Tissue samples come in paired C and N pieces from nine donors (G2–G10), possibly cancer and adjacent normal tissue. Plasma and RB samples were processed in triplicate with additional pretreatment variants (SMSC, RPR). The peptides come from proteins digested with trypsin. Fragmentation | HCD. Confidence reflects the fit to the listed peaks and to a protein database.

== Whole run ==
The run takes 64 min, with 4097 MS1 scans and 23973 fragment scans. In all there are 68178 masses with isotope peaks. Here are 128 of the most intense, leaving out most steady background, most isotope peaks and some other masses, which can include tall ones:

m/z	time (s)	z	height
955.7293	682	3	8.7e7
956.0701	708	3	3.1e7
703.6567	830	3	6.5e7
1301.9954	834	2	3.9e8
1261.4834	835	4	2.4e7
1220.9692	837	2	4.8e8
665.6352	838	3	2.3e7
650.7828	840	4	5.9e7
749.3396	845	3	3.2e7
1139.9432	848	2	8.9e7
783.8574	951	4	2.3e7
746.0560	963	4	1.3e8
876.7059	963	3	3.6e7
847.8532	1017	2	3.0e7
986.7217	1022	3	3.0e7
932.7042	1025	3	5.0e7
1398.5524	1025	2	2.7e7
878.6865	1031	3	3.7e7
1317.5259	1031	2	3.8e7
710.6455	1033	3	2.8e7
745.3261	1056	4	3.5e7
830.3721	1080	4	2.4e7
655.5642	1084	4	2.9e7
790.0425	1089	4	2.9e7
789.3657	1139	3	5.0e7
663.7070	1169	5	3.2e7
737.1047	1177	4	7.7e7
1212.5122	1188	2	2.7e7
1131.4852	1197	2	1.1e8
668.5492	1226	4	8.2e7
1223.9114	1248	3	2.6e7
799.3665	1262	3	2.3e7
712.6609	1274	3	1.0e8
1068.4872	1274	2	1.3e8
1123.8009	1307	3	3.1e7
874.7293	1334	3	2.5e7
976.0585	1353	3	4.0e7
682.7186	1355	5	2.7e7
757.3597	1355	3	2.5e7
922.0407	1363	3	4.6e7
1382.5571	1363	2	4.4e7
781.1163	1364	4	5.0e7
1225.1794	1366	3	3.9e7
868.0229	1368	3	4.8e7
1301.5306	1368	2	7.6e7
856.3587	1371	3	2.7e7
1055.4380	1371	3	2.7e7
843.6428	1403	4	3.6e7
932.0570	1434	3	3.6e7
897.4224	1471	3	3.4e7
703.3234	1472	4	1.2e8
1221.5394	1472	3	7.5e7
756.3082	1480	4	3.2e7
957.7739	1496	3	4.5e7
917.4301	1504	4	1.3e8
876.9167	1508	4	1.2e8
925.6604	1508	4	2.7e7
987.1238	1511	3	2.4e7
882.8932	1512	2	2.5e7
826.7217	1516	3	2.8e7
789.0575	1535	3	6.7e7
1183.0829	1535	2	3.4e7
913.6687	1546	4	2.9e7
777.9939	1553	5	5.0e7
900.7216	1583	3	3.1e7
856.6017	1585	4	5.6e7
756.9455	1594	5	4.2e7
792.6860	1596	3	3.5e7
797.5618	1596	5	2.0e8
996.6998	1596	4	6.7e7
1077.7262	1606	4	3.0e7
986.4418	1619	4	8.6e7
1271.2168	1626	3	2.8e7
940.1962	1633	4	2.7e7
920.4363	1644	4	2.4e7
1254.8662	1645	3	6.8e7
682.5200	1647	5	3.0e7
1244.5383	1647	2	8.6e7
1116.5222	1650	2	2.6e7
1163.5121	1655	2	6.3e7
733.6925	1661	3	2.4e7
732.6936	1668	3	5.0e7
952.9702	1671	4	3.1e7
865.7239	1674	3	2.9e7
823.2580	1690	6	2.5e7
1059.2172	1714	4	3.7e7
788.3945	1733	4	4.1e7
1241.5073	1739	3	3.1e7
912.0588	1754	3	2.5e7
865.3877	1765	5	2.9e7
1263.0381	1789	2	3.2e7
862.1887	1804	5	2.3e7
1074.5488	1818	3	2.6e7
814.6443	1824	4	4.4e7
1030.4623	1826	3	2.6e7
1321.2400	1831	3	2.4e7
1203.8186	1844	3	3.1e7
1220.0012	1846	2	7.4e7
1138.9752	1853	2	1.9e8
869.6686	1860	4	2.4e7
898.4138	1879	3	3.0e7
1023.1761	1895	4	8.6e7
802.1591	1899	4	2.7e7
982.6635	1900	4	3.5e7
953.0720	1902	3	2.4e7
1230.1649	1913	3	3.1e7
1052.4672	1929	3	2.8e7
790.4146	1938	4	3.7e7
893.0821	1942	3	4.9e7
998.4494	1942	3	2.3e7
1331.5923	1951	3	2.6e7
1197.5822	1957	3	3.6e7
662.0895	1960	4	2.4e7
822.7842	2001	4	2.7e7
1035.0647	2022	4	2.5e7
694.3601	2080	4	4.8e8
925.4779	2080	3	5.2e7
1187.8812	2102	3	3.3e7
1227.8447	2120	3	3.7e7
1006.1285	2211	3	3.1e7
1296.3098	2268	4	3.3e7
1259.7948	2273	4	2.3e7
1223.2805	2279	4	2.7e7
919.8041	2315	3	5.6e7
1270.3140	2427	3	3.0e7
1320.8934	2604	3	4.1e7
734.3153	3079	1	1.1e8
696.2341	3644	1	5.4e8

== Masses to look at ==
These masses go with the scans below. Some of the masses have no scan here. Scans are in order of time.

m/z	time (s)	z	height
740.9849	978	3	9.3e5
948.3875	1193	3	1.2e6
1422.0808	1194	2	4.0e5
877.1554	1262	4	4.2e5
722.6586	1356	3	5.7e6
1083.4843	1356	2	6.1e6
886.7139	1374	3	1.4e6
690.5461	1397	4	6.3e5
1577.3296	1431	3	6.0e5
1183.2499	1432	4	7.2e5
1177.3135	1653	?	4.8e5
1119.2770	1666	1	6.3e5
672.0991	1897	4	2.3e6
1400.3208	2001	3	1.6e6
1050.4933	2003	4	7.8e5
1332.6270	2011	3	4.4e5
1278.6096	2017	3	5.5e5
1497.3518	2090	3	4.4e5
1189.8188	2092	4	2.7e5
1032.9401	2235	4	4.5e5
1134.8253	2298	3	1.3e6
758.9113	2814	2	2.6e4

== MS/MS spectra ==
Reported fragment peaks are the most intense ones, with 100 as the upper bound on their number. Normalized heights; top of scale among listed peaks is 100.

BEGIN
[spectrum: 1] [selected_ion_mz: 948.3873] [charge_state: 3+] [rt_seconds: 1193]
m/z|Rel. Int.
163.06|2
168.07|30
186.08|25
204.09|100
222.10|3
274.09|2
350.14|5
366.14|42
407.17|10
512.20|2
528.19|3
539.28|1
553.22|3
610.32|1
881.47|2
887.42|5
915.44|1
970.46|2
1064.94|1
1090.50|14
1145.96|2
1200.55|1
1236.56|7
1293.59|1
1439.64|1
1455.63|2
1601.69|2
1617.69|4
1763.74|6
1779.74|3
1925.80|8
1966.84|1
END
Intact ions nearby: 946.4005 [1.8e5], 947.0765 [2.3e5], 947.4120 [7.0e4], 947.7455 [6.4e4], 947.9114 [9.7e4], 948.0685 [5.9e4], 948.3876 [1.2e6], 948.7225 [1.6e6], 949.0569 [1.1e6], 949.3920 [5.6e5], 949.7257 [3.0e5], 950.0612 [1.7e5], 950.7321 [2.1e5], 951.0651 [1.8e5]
Marked peaks:
- HexNAc-2H2O oxonium, 168.07
- HexNAc-H2O oxonium, 186.08
- HexNAc oxonium, 204.09
- HexHexNAc oxonium, 366.14
- HexHexNAcFuc oxonium, 512.20
- Hex2HexNAc oxonium, 528.19
- y5, 539.28
- y6, 610.32
- Y0, 887.42
- Y1, 1090.50
- Y1+Fuc, 1236.56
- Y2, 1293.59
- Y2+Fuc, 1439.64
- Y3, 1455.63
- Y4, 1617.69
- Y5, 1779.74
Call: YNASSFAK with an N-glycan of about 1956 Da, composition not settled
How sure: 90%
Competing matches: nothing close

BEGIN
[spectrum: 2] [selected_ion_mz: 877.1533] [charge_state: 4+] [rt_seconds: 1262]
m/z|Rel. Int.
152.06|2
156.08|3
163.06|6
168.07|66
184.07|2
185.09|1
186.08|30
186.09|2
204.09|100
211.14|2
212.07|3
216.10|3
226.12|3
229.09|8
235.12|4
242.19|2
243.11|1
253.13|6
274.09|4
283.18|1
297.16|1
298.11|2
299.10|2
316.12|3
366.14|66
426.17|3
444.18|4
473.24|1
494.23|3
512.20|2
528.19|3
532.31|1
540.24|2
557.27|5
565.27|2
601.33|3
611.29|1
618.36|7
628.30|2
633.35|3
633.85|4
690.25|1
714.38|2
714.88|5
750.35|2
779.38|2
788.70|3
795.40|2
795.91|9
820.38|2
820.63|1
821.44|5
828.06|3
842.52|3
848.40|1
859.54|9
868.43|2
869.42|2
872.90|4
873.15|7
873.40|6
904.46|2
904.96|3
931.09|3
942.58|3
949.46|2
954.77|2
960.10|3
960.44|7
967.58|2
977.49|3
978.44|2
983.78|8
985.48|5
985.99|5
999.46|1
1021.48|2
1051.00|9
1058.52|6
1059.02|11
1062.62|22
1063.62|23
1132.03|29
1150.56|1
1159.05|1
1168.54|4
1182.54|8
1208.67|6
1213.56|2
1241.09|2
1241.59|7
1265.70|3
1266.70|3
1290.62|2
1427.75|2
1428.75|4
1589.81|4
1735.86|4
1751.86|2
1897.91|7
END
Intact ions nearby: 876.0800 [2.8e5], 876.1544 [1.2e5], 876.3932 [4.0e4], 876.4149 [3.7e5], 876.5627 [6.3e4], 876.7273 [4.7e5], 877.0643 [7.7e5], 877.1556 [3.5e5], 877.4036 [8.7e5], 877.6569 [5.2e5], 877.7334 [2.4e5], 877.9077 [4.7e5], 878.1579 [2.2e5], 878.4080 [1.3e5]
Marked peaks:
- y1, 156.08
- b2-NH3, 212.07
- b2, 229.09
- y2-H2O, 235.12
- y2, 253.13
- b3-H2O, 298.11
- b3-NH3, 299.10
- b3, 316.12
- b4-H2O, 426.17
- b4, 444.18
- y5, 494.23
- b5-NH3, 540.24
- b5, 557.27
- y6, 565.27
- b6, 628.30
- y8, 750.35
- y24^3, 788.70
- prec-NH3^4, 872.90
- prec-NH3^4 iso1, 873.15
- prec-NH3^4 iso2, 873.40
- y28^3, 931.09
- y29^3, 960.10
- y29^3 iso1, 960.44
- y30^3, 983.78
- y31^3, 1021.48
- y24^2, 1182.54
Call: NNSQIASGQNQPQAAAGSHQLSM[+15.9949]GQPHNAAGPSPH
How sure: 60%
Competing matches: NNSQIASGQNQP[+15.9949]QAAAGSHQLSMGQPHNAAGPSPH [15%]; NNSQIASGQNQPQAAAGSHQLSMGQP[+15.9949]HNAAGPSPH [15%]
Localization is not certain.

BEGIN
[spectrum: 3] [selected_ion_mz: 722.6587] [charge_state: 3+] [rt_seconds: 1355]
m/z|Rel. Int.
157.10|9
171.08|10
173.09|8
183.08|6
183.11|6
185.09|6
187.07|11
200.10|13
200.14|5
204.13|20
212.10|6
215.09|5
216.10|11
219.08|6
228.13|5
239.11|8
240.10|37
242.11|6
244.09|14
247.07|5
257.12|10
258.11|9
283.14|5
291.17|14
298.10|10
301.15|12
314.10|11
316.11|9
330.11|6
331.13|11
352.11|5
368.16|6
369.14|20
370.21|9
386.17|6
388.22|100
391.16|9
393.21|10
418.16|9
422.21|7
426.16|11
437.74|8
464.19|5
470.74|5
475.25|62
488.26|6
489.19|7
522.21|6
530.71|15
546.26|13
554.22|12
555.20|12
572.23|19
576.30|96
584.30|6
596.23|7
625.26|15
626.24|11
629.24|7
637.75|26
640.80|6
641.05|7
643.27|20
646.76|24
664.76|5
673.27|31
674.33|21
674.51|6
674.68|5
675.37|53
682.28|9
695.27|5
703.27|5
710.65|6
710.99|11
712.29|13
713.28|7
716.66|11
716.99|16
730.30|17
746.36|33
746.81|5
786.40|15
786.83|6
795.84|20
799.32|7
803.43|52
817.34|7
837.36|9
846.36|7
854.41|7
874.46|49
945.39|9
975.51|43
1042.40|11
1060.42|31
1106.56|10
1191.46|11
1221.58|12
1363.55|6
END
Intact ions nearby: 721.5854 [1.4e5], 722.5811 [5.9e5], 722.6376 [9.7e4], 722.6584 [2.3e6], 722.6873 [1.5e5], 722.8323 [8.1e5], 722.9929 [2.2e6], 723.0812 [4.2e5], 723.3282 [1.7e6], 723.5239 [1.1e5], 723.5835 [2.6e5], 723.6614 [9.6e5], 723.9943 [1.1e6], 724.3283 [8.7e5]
Marked peaks:
- internal-SP-CO, 157.10
- internal-TA, 173.09
- internal-SP, 185.09
- internal-EG, 187.07
- internal-AQ, 200.10
- internal-QV-CO, 200.14
- y2, 204.13
- internal-SQ, 216.10
- internal-DM-CO, 219.08
- internal-QV, 228.13
- b2-H2O, 239.11
- b2-NH3, 240.10
- internal-PSG, 242.11
- internal-QD, 244.09
- internal-DM, 247.07
- b2, 257.12
- internal-QE, 258.11
- internal-TAQ-H2O, 283.14
- y3, 291.17
- internal-EGE-H2O, 298.10
- internal-TAQ, 301.15
- internal-EGE, 316.11
- internal-SQD, 331.13
- b3-H2O, 368.16
- b3-NH3, 369.14
- y4-H2O, 370.21
- b3, 386.17
- y4, 388.22
- y8-H2O^2, 393.21
- internal-SSQD, 418.16
- b4-NH3, 426.16
- y9^2, 437.74
- y5, 475.25
- y10^2, 488.26
- b5-H2O, 554.22
- b5-NH3, 555.20
- b5, 572.23
- y6, 576.30
- b6-H2O, 625.26
- b6-NH3, 626.24
- b6, 643.27
- y7, 675.37
- b7-H2O, 712.29
- b7-NH3, 713.28
- prec-H2O^3, 716.66
- prec-NH3^3, 716.99
- b7, 730.30
- y8-NH3, 786.40
- b8-H2O, 799.32
- y8, 803.43
- b8, 817.34
- y9, 874.46
- b9, 945.39
- y10, 975.51
- b10-H2O, 1042.40
- b10, 1060.42
- y11, 1106.56
- b11, 1191.46
- y12, 1221.58
- b13, 1363.55
Call: QQEGEASSQDMTAQVTSPSGK
How sure: 99%
Competing matches: nothing close

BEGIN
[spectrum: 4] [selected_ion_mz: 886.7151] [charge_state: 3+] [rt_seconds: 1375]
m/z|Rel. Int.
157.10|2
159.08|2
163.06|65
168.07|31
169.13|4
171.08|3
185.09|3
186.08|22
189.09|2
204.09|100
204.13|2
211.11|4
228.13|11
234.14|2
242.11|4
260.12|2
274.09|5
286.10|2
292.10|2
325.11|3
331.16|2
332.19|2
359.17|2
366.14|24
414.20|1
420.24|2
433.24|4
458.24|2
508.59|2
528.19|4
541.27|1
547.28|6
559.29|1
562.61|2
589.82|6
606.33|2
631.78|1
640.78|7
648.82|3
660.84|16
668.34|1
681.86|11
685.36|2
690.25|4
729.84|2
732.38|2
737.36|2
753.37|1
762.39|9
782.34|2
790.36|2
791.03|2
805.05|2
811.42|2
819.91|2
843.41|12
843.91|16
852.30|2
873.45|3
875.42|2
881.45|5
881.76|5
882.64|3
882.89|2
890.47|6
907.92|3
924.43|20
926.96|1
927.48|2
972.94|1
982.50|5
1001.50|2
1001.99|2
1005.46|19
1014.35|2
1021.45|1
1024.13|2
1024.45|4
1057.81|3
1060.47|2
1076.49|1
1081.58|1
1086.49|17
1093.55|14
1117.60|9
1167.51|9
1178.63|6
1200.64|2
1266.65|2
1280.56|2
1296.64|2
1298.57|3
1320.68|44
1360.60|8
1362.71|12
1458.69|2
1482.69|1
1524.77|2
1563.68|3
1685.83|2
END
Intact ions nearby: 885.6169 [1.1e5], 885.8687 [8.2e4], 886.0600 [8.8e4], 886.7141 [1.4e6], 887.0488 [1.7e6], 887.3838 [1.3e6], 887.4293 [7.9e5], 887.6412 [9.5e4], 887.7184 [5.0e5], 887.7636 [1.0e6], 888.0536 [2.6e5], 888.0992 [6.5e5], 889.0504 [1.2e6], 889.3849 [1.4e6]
Marked peaks:
- HexNAc-2H2O oxonium, 168.07
- HexNAc-H2O oxonium, 186.08
- HexNAc oxonium, 204.09
- y2, 204.13
- b2-NH3, 211.11
- b2, 228.13
- y3, 332.19
- internal-PFN, 359.17
- HexHexNAc oxonium, 366.14
- y4, 433.24
- internal-PFNV, 458.24
- Y2^3, 508.59
- Hex2HexNAc oxonium, 528.19
- Y3^3, 562.61
- Y1^2, 660.84
- b6-NH3, 668.34
- b6, 685.36
- Y2^2, 762.39
- Y3^2, 843.41
- Y3^2 iso1, 843.91
- y8-NH3, 873.45
- y8, 890.47
- Y4^2, 924.43
- y9-NH3, 1001.50
- Y5^2, 1005.46
- Y0, 1117.60
- Y1, 1320.68
Call: VQPFNVTQGK with an N-glycan of about 1541 Da, composition not settled
How sure: 90%
Competing matches: nothing close

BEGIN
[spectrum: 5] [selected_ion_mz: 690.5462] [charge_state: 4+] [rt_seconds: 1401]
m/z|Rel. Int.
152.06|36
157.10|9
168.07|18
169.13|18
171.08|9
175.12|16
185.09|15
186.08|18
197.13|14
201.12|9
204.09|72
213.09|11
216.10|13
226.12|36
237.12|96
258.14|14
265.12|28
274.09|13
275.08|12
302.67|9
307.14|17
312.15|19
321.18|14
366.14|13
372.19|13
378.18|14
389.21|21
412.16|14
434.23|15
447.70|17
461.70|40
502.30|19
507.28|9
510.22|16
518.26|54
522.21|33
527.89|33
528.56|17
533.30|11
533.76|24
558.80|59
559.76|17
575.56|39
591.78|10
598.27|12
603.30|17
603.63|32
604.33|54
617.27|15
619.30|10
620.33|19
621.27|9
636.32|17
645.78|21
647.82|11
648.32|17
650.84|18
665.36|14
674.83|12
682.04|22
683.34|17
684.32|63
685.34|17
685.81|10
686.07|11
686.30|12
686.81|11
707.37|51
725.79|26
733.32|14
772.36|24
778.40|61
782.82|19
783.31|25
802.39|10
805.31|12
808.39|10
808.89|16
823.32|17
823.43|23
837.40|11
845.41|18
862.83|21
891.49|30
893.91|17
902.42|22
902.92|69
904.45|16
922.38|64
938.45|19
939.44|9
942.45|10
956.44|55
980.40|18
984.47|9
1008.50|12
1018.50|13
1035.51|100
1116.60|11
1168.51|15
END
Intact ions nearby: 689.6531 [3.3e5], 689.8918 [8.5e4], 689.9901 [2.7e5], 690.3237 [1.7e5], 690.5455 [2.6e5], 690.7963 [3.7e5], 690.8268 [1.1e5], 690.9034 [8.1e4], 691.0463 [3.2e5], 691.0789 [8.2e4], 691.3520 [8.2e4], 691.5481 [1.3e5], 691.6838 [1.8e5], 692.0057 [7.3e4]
Marked peaks:
- b2-H2O, 213.09
- y2-NH3, 258.14
- internal-PVD, 312.15
- y3-NH3, 372.19
- y3, 389.21
- b7^2, 412.16
- b8^2, 461.70
- y4, 502.30
- b9^2, 510.22
- y9^2, 518.26
- b14^3, 522.21
- b10^2, 559.76
- b15^3, 575.56
- y10^2, 598.27
- b11^2, 617.27
- b12^2, 645.78
- y5, 665.36
- b13^2, 725.79
- b14^2, 782.82
- b14^2 iso1, 783.31
- b7-H2O, 805.31
- b7, 823.32
- y7, 823.43
- b15^2, 862.83
- b8, 922.38
- y8, 938.45
- y9, 1035.51
Call: TEC[+57.0215]HHSAVPVDGC[+57.0215]NC[+57.0215]PDGTYLNQK
How sure: 99%
Competing matches: nothing close

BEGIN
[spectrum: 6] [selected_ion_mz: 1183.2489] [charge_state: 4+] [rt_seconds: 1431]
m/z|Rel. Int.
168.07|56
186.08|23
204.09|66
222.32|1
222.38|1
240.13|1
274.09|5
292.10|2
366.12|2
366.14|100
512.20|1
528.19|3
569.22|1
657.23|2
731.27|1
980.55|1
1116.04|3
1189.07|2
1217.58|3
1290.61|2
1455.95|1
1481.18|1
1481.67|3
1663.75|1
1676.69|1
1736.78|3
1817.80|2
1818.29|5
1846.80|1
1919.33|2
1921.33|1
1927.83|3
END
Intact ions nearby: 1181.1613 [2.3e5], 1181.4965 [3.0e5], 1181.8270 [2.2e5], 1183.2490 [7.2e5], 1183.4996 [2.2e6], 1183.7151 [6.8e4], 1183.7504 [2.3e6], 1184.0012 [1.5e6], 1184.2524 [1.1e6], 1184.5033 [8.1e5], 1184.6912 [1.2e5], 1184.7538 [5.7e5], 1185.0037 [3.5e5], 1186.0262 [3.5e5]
Marked peaks: nothing assigned
Call: no confident match

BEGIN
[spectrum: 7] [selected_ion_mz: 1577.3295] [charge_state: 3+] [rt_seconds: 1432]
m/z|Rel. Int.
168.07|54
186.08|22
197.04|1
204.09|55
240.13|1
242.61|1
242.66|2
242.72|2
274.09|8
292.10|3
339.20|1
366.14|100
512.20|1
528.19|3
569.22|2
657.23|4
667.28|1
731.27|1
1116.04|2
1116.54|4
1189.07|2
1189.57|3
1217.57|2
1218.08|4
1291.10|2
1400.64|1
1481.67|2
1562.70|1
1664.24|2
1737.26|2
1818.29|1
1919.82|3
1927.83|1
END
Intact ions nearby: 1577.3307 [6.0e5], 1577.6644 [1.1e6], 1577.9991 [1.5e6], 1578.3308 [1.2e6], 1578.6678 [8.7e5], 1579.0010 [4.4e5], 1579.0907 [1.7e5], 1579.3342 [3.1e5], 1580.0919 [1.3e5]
Marked peaks: nothing assigned
Call: not identified

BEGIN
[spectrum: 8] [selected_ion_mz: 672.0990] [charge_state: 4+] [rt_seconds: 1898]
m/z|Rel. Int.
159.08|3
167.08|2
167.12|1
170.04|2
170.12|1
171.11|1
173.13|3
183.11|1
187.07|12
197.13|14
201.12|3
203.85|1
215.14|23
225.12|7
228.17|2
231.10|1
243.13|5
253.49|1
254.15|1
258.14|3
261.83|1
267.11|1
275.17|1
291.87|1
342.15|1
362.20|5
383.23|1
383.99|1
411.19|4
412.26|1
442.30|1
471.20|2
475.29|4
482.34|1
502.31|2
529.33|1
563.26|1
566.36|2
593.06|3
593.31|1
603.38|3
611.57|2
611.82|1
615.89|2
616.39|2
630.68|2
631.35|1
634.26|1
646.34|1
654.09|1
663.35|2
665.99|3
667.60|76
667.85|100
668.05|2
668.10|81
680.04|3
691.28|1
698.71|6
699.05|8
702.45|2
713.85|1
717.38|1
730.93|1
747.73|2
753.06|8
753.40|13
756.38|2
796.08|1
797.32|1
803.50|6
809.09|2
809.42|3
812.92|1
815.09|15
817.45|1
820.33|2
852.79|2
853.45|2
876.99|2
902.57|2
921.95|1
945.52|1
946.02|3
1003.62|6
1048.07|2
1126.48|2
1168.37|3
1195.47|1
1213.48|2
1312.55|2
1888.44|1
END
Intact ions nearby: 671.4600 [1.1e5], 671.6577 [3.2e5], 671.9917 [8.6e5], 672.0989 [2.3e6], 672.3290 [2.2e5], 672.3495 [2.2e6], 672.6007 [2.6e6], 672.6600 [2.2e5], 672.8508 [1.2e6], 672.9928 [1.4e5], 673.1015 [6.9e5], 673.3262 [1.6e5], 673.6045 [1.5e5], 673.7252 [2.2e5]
Marked peaks:
- internal-GE-CO, 159.08
- internal-LG, 171.11
- internal-TV-CO, 173.13
- internal-TV-H2O, 183.11
- internal-GE, 187.07
- internal-TV, 201.12
- a2, 215.14
- b2-H2O, 225.12
- internal-VK, 228.17
- internal-TE, 231.10
- b2, 243.13
- y2-NH3, 258.14
- internal-HE, 267.11
- y2, 275.17
- internal-GFH, 342.15
- y3, 362.20
- b4-H2O, 411.19
- internal-TVKI, 442.30
- internal-GFHE, 471.20
- y4, 475.29
- y9^2, 502.31
- y10^2, 566.36
- y5, 603.38
- y21^4, 611.57
- y21^4 iso1, 611.82
- y11^2, 615.89
- y11^2 iso1, 616.39
- y16^3, 630.68
- prec-H2O^4, 667.60
- prec-NH3^4, 667.85
- prec-NH3^4 iso1, 668.10
- y18^3, 698.71
- y18^3 iso1, 699.05
- y6, 702.45
- y13^2, 730.93
- y19^3, 753.06
- y19^3 iso1, 753.40
- y20^3, 796.08
- y7, 803.50
- y21^3, 815.09
- y22^3, 852.79
- y15^2, 876.99
- y8, 902.57
- y16^2, 945.52
- y16^2 iso1, 946.02
- y9, 1003.62
Call: ELGEYGFHEYTEVKTVTVKISQK
How sure: 99%
Competing matches: nothing close

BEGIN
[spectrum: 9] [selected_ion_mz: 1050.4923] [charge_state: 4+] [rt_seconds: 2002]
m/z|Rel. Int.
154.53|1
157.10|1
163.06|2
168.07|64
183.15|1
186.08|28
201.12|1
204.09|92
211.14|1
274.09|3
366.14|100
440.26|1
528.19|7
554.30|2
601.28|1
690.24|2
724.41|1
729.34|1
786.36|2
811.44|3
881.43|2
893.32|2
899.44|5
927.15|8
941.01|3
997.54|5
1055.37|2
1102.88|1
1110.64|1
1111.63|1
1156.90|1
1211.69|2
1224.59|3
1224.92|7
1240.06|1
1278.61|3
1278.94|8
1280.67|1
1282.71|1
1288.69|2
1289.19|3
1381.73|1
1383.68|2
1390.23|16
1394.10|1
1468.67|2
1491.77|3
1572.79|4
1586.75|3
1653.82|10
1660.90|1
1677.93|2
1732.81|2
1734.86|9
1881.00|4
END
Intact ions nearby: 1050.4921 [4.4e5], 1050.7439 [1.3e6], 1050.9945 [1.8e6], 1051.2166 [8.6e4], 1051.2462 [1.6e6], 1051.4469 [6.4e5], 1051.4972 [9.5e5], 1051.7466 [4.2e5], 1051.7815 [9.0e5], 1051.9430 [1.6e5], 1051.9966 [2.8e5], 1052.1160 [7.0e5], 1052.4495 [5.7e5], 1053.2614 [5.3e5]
Marked peaks:
- b2, 157.10
- HexNAc-2H2O oxonium, 168.07
- internal-IP-CO, 183.15
- HexNAc-H2O oxonium, 186.08
- internal-VT, 201.12
- HexNAc oxonium, 204.09
- internal-IP, 211.14
- HexHexNAc oxonium, 366.14
- y4, 440.26
- Hex2HexNAc oxonium, 528.19
- y5, 554.30
- b6, 601.28
- y7, 724.41
- b7, 729.34
- b8, 786.36
- y8, 811.44
- b9-H2O, 881.43
- b9, 899.44
- Y1^3, 927.15
- y10, 997.54
- Y4^3, 1102.88
- y11, 1110.64
- Y5^3, 1156.90
- y12, 1211.69
- y13, 1282.71
- Y0^2, 1288.69
- Y0^2 iso1, 1289.19
- Y1^2, 1390.23
- Y2^2, 1491.77
- Y3^2, 1572.79
- Y4^2, 1653.82
- y17-NH3, 1660.90
- y17, 1677.93
- Y5^2, 1734.86
Call: GVVTDEQGIPIAN[+1622.5816]ATISVSGINHGVK
How sure: 90%
Competing matches: nothing close

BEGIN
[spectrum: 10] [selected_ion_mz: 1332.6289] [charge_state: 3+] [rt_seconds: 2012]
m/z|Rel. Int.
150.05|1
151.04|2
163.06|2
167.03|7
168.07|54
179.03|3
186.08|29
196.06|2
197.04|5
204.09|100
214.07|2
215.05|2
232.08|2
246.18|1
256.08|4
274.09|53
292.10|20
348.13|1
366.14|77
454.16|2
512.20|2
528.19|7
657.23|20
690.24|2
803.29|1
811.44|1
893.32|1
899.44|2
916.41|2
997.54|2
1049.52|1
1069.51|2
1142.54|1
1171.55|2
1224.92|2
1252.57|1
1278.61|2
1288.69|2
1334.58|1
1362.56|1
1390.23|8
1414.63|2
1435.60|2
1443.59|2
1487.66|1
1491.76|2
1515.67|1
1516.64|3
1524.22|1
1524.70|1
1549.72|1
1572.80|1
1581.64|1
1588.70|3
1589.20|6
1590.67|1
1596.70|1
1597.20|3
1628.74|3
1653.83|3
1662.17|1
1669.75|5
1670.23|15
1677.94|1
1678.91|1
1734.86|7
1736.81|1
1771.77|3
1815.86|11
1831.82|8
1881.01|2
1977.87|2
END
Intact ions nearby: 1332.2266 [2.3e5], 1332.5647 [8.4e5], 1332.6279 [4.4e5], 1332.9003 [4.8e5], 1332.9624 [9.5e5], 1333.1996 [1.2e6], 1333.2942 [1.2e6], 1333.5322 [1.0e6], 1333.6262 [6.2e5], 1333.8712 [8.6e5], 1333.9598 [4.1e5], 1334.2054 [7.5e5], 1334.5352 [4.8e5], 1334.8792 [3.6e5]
Marked peaks: nothing assigned
Call: unknown

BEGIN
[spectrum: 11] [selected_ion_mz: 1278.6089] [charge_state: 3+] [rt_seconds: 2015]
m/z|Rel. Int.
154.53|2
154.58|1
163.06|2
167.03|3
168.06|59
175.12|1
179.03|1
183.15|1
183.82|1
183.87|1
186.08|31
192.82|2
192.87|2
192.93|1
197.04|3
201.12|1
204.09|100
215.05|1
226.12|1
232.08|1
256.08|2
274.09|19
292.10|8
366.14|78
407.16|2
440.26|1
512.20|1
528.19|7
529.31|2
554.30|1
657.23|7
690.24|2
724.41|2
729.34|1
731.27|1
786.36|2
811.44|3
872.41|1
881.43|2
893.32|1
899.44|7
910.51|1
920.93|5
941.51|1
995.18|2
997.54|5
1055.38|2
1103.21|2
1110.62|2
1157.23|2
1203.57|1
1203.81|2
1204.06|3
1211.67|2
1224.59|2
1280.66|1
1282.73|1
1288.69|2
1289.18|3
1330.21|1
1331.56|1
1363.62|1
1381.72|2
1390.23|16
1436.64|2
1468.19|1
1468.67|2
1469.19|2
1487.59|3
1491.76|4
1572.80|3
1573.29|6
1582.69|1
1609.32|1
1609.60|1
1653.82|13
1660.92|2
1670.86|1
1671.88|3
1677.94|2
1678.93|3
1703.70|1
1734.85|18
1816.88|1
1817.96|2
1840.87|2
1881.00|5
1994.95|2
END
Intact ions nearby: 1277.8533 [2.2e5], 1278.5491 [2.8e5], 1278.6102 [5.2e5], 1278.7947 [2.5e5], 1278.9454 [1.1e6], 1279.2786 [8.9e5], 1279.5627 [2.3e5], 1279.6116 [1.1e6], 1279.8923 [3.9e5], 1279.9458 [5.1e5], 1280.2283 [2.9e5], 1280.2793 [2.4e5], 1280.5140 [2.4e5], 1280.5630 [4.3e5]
Marked peaks:
- HexNAc-2H2O oxonium, 168.06
- HexNAc-H2O oxonium, 186.08
- internal-VT, 201.12
- HexNAc oxonium, 204.09
- HexHexNAc oxonium, 366.14
- y4, 440.26
- Hex2HexNAc oxonium, 528.19
- y5, 554.30
- y7, 724.41
- b7, 729.34
- b8, 786.36
- y8, 811.44
- b9-H2O, 881.43
- b9, 899.44
- y9, 910.51
- y10, 997.54
- y11, 1110.62
- y12, 1211.67
- Y0^2, 1288.69
- Y0^2 iso1, 1289.18
- Y1^2, 1390.23
- Y2^2, 1491.76
- Y3^2, 1572.80
- Y4^2, 1653.82
- y17, 1677.94
- y17 iso1, 1678.93
- Y5^2, 1734.85
Call: GVVTDEQGIPIANATISVSGINHGVK plus an N-glycan near 1257 Da; its composition is open
How sure: 90%
Competing matches: nothing close

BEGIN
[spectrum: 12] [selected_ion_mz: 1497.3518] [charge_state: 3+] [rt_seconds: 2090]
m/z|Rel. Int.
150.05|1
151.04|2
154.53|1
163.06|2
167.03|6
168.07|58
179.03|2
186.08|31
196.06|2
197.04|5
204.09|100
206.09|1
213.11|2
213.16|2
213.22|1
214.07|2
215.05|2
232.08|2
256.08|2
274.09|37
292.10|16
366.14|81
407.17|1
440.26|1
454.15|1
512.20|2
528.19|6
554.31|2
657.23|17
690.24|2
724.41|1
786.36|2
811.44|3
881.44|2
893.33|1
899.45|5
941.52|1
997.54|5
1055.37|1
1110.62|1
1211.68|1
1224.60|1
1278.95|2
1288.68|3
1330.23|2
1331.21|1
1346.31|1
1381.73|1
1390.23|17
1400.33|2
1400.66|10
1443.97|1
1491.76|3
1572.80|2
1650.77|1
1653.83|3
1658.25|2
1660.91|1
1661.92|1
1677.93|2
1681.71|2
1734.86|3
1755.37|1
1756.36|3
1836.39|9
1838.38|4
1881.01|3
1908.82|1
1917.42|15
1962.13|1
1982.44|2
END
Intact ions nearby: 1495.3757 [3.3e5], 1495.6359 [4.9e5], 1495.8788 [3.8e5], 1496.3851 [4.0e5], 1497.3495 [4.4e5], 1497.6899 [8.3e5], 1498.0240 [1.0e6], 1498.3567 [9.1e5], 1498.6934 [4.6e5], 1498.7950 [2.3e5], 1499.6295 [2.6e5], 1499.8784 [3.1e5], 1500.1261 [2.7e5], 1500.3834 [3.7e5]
Marked peaks:
- HexNAc-2H2O oxonium, 168.07
- HexNAc-H2O oxonium, 186.08
- HexNAc oxonium, 204.09
- NeuAc-H2O oxonium, 274.09
- NeuAc oxonium, 292.10
- HexHexNAc oxonium, 366.14
- y4, 440.26
- Hex2HexNAc oxonium, 528.19
- y5, 554.31
- HexHexNAcNeuAc oxonium, 657.23
- y7, 724.41
- b8, 786.36
- y8, 811.44
- b9-H2O, 881.44
- b9, 899.45
- y10, 997.54
- y11, 1110.62
- y12, 1211.68
- Y0^2, 1288.68
- Y1^2, 1390.23
- Y2^2, 1491.76
- Y3^2, 1572.80
- Y4^2, 1653.83
- y17-NH3, 1660.91
- y17-NH3 iso1, 1661.92
- y17, 1677.93
- Y5^2, 1734.86
Call: GVVTDEQGIPIANATISVSGINHGVK carrying about 1914 Da of N-glycan of unsettled composition
How sure: 90%
Competing matches: nothing close

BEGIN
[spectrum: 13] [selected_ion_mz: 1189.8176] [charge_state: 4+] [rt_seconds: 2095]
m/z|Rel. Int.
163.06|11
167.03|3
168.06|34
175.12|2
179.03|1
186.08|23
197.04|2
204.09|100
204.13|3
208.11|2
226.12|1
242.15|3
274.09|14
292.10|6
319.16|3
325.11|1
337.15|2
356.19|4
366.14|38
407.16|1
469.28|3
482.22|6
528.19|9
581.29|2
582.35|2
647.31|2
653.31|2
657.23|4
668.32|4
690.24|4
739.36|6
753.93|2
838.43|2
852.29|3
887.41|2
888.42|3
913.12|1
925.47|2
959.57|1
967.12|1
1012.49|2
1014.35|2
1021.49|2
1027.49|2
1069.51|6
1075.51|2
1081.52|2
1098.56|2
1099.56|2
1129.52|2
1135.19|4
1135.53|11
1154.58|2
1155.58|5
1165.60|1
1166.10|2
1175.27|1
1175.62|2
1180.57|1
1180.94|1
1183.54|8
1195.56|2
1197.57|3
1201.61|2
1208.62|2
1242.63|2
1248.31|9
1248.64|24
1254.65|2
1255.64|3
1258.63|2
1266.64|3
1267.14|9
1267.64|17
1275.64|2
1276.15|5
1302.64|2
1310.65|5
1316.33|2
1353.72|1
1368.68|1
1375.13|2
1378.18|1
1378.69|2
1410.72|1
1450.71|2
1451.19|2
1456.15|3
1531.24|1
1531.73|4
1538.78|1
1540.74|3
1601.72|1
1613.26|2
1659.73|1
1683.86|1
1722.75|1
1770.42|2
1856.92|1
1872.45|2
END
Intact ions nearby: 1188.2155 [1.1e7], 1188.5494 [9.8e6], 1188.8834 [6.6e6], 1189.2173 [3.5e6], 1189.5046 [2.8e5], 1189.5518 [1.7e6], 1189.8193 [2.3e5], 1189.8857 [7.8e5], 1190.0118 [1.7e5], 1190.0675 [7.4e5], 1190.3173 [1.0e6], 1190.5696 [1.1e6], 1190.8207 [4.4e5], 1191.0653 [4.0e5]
Marked peaks:
- HexNAc-2H2O oxonium, 168.06
- HexNAc-H2O oxonium, 186.08
- HexNAc oxonium, 204.09
- y2, 204.13
- b2, 242.15
- y3, 319.16
- b3, 356.19
- HexHexNAc oxonium, 366.14
- b4, 469.28
- y4, 482.22
- Hex2HexNAc oxonium, 528.19
- y5, 581.29
- b5, 582.35
- y13-NH3^2, 647.31
- y6, 668.32
- y7, 739.36
- b14-H2O^2, 753.93
- y8, 838.43
- y9, 925.47
- y10, 1012.49
- y11, 1069.51
- y12, 1197.57
- Y1^3, 1248.31
- Y1^3 iso1, 1248.64
- y13, 1310.65
- Y0^2, 1770.42
Call: IQNILSEKPTVTTVYANNGSVLQGSSVASVYDGK plus an N-glycan near 1216 Da; its composition is open
How sure: 90%
Competing matches: nothing close

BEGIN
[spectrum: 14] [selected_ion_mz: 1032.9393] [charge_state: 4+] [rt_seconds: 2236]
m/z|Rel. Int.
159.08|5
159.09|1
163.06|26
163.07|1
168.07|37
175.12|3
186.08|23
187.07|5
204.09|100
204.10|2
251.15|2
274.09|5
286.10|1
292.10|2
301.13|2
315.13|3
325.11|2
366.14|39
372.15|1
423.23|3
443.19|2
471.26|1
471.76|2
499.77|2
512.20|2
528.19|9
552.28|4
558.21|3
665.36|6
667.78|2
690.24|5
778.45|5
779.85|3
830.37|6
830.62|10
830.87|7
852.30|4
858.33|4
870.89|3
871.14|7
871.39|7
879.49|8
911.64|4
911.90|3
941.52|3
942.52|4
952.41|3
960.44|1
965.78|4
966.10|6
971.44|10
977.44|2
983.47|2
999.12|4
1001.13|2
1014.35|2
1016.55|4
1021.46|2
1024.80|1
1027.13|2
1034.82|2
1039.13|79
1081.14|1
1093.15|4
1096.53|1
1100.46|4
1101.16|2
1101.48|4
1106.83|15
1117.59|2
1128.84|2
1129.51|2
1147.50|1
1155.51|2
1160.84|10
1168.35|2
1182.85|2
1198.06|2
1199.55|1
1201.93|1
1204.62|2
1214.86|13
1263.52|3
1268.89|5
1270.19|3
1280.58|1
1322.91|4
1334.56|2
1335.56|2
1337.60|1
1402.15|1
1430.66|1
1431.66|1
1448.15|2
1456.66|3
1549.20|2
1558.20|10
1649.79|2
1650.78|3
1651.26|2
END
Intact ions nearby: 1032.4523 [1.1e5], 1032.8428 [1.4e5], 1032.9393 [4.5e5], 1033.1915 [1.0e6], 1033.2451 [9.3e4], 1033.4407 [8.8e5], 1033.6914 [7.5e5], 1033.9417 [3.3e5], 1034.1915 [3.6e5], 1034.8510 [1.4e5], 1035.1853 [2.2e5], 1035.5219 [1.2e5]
Marked peaks:
- a2, 159.08
- HexNAc-2H2O oxonium, 168.07
- y1, 175.12
- HexNAc-H2O oxonium, 186.08
- b2, 187.07
- HexNAc oxonium, 204.09
- internal-HL, 251.15
- internal-YH, 301.13
- b3, 315.13
- HexHexNAc oxonium, 366.14
- internal-QQD, 372.15
- y3, 423.23
- b4, 443.19
- y8-H2O^2, 499.77
- Hex2HexNAc oxonium, 528.19
- y4, 552.28
- b5, 558.21
- y5, 665.36
- b11^2, 667.78
- y6, 778.45
- Y2^4, 830.37
- Y2^4 iso1, 830.62
- Y2^4 iso2, 830.87
- b7, 858.33
- Y3^4, 870.89
- Y3^4 iso1, 871.14
- Y3^4 iso2, 871.39
- y7, 879.49
- y8, 1016.55
- Y1^3, 1039.13
- y18^2, 1096.53
- b9, 1100.46
- Y2^3, 1106.83
- y9, 1117.59
- Y3^3, 1160.84
- y10, 1204.62
- Y4^3, 1214.86
- b10, 1263.52
- Y5^3, 1268.89
- b11, 1334.56
- b11 iso1, 1335.56
- Y0^2, 1456.66
- Y1^2, 1558.20
- y14, 1649.79
- y14 iso1, 1650.78
Call: DAQQDYHLEYAMENSTHTIIEFTR, glycosylated (about 1216 Da of glycan, composition uncertain)
How sure: 90%
Competing matches: nothing close

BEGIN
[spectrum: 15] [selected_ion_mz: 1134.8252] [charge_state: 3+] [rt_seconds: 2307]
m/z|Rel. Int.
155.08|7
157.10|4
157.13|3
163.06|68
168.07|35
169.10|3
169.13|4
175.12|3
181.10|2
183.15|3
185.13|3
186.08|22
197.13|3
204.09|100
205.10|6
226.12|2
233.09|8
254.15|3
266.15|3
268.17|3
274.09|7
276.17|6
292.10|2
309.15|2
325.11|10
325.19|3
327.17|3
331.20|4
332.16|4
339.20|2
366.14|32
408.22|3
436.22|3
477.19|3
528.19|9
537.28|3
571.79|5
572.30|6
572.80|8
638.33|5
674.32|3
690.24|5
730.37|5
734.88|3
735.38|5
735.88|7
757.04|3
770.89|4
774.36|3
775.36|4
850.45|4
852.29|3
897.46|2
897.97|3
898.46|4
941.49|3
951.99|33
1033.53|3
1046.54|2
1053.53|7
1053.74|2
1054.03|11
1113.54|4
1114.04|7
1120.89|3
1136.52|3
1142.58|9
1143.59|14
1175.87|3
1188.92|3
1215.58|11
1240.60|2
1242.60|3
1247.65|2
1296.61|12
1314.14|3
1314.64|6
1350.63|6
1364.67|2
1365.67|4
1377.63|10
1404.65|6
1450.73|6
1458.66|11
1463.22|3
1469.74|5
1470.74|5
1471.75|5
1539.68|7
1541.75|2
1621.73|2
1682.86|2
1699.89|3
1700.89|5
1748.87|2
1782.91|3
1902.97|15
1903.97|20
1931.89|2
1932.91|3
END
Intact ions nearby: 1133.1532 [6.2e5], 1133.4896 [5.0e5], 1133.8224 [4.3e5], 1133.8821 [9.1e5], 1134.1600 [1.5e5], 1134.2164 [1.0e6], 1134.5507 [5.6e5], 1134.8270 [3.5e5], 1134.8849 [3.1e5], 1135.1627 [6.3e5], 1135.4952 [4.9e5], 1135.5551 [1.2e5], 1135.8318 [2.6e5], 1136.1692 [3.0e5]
Marked peaks:
- b2, 155.08
- internal-LA-CO, 157.13
- HexNAc-2H2O oxonium, 168.07
- y1, 175.12
- internal-LA, 185.13
- HexNAc-H2O oxonium, 186.08
- HexNAc oxonium, 204.09
- b3, 268.17
- internal-NPI, 325.19
- b4, 339.20
- HexHexNAc oxonium, 366.14
- b5-NH3, 436.22
- Hex2HexNAc oxonium, 528.19
- y5, 537.28
- y6, 638.33
- Y0^2, 850.45
- Y1^2, 951.99
- Y2^2, 1053.53
- Y2^2 iso1, 1054.03
- Y4^2, 1215.58
- y11, 1247.65
- Y5^2, 1296.61
- Y0, 1699.89
- Y0 iso1, 1700.89
- Y1, 1902.97
- Y1 iso1, 1903.97
Call: GPLANPIWNVTGFTGR with an N-glycan of about 1703 Da, composition not settled
How sure: 90%
Competing matches: nothing close

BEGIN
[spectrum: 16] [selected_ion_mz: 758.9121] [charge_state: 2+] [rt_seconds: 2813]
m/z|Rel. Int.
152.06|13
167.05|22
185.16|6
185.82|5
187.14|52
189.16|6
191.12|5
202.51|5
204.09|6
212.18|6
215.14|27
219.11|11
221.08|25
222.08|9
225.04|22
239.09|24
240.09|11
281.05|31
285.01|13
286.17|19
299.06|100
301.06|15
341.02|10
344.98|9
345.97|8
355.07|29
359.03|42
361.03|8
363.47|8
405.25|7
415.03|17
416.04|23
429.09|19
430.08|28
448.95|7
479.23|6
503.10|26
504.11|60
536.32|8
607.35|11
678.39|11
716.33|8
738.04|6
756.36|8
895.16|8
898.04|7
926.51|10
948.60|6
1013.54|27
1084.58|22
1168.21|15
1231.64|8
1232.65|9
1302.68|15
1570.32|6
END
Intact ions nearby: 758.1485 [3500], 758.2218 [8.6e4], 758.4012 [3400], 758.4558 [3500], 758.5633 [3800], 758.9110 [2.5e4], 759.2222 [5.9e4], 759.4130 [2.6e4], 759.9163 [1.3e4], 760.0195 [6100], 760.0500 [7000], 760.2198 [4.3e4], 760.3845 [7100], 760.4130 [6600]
Marked peaks:
- a2, 187.14
- b2, 215.14
- b3, 286.17
- y4, 536.32
- y5, 607.35
- y6, 678.39
- y8, 926.51
- y9, 1013.54
- y10, 1084.58
- y11, 1231.64
- y11 iso1, 1232.65
- y12, 1302.68
Call: TIAFASTFAAFLTR
How sure: 99%
Competing matches: nothing close

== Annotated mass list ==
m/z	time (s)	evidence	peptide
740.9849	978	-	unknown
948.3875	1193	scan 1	YNASSFAK, glycosylated (about 1956 Da of glycan, composition uncertain)
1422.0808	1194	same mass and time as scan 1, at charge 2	YNASSFAK carrying about 1956 Da of N-glycan of unsettled composition
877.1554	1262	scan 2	NNSQIASGQNQPQAAAGSHQLSM[+15.9949]GQPHNAAGPSPH (site uncertain)
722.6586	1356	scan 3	QQEGEASSQDMTAQVTSPSGK
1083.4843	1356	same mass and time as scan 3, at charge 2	QQEGEASSQDMTAQVTSPSGK
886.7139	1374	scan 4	VQPFNVTQGK, glycosylated (about 1541 Da of glycan, composition uncertain)
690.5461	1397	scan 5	TEC[+57.0215]HHSAVPVDGC[+57.0215]NC[+57.0215]PDGTYLNQK
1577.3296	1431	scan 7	unknown
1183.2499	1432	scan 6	unknown
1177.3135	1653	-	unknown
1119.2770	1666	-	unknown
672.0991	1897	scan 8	ELGEYGFHEYTEVKTVTVKISQK
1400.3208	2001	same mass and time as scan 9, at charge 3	GVVTDEQGIPIAN[+1622.5816]ATISVSGINHGVK
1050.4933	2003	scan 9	GVVTDEQGIPIAN[+1622.5816]ATISVSGINHGVK
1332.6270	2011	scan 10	unknown
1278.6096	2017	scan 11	GVVTDEQGIPIANATISVSGINHGVK plus an N-glycan near 1257 Da; its composition is open
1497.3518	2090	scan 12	GVVTDEQGIPIANATISVSGINHGVK with an N-glycan of about 1914 Da, composition not settled
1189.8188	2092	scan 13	IQNILSEKPTVTTVYANNGSVLQGSSVASVYDGK, glycosylated (about 1216 Da of glycan, composition uncertain)
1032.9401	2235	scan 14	DAQQDYHLEYAMENSTHTIIEFTR plus an N-glycan near 1216 Da; its composition is open
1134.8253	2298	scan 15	GPLANPIWNVTGFTGR plus an N-glycan near 1703 Da; its composition is open
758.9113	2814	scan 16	TIAFASTFAAFLTR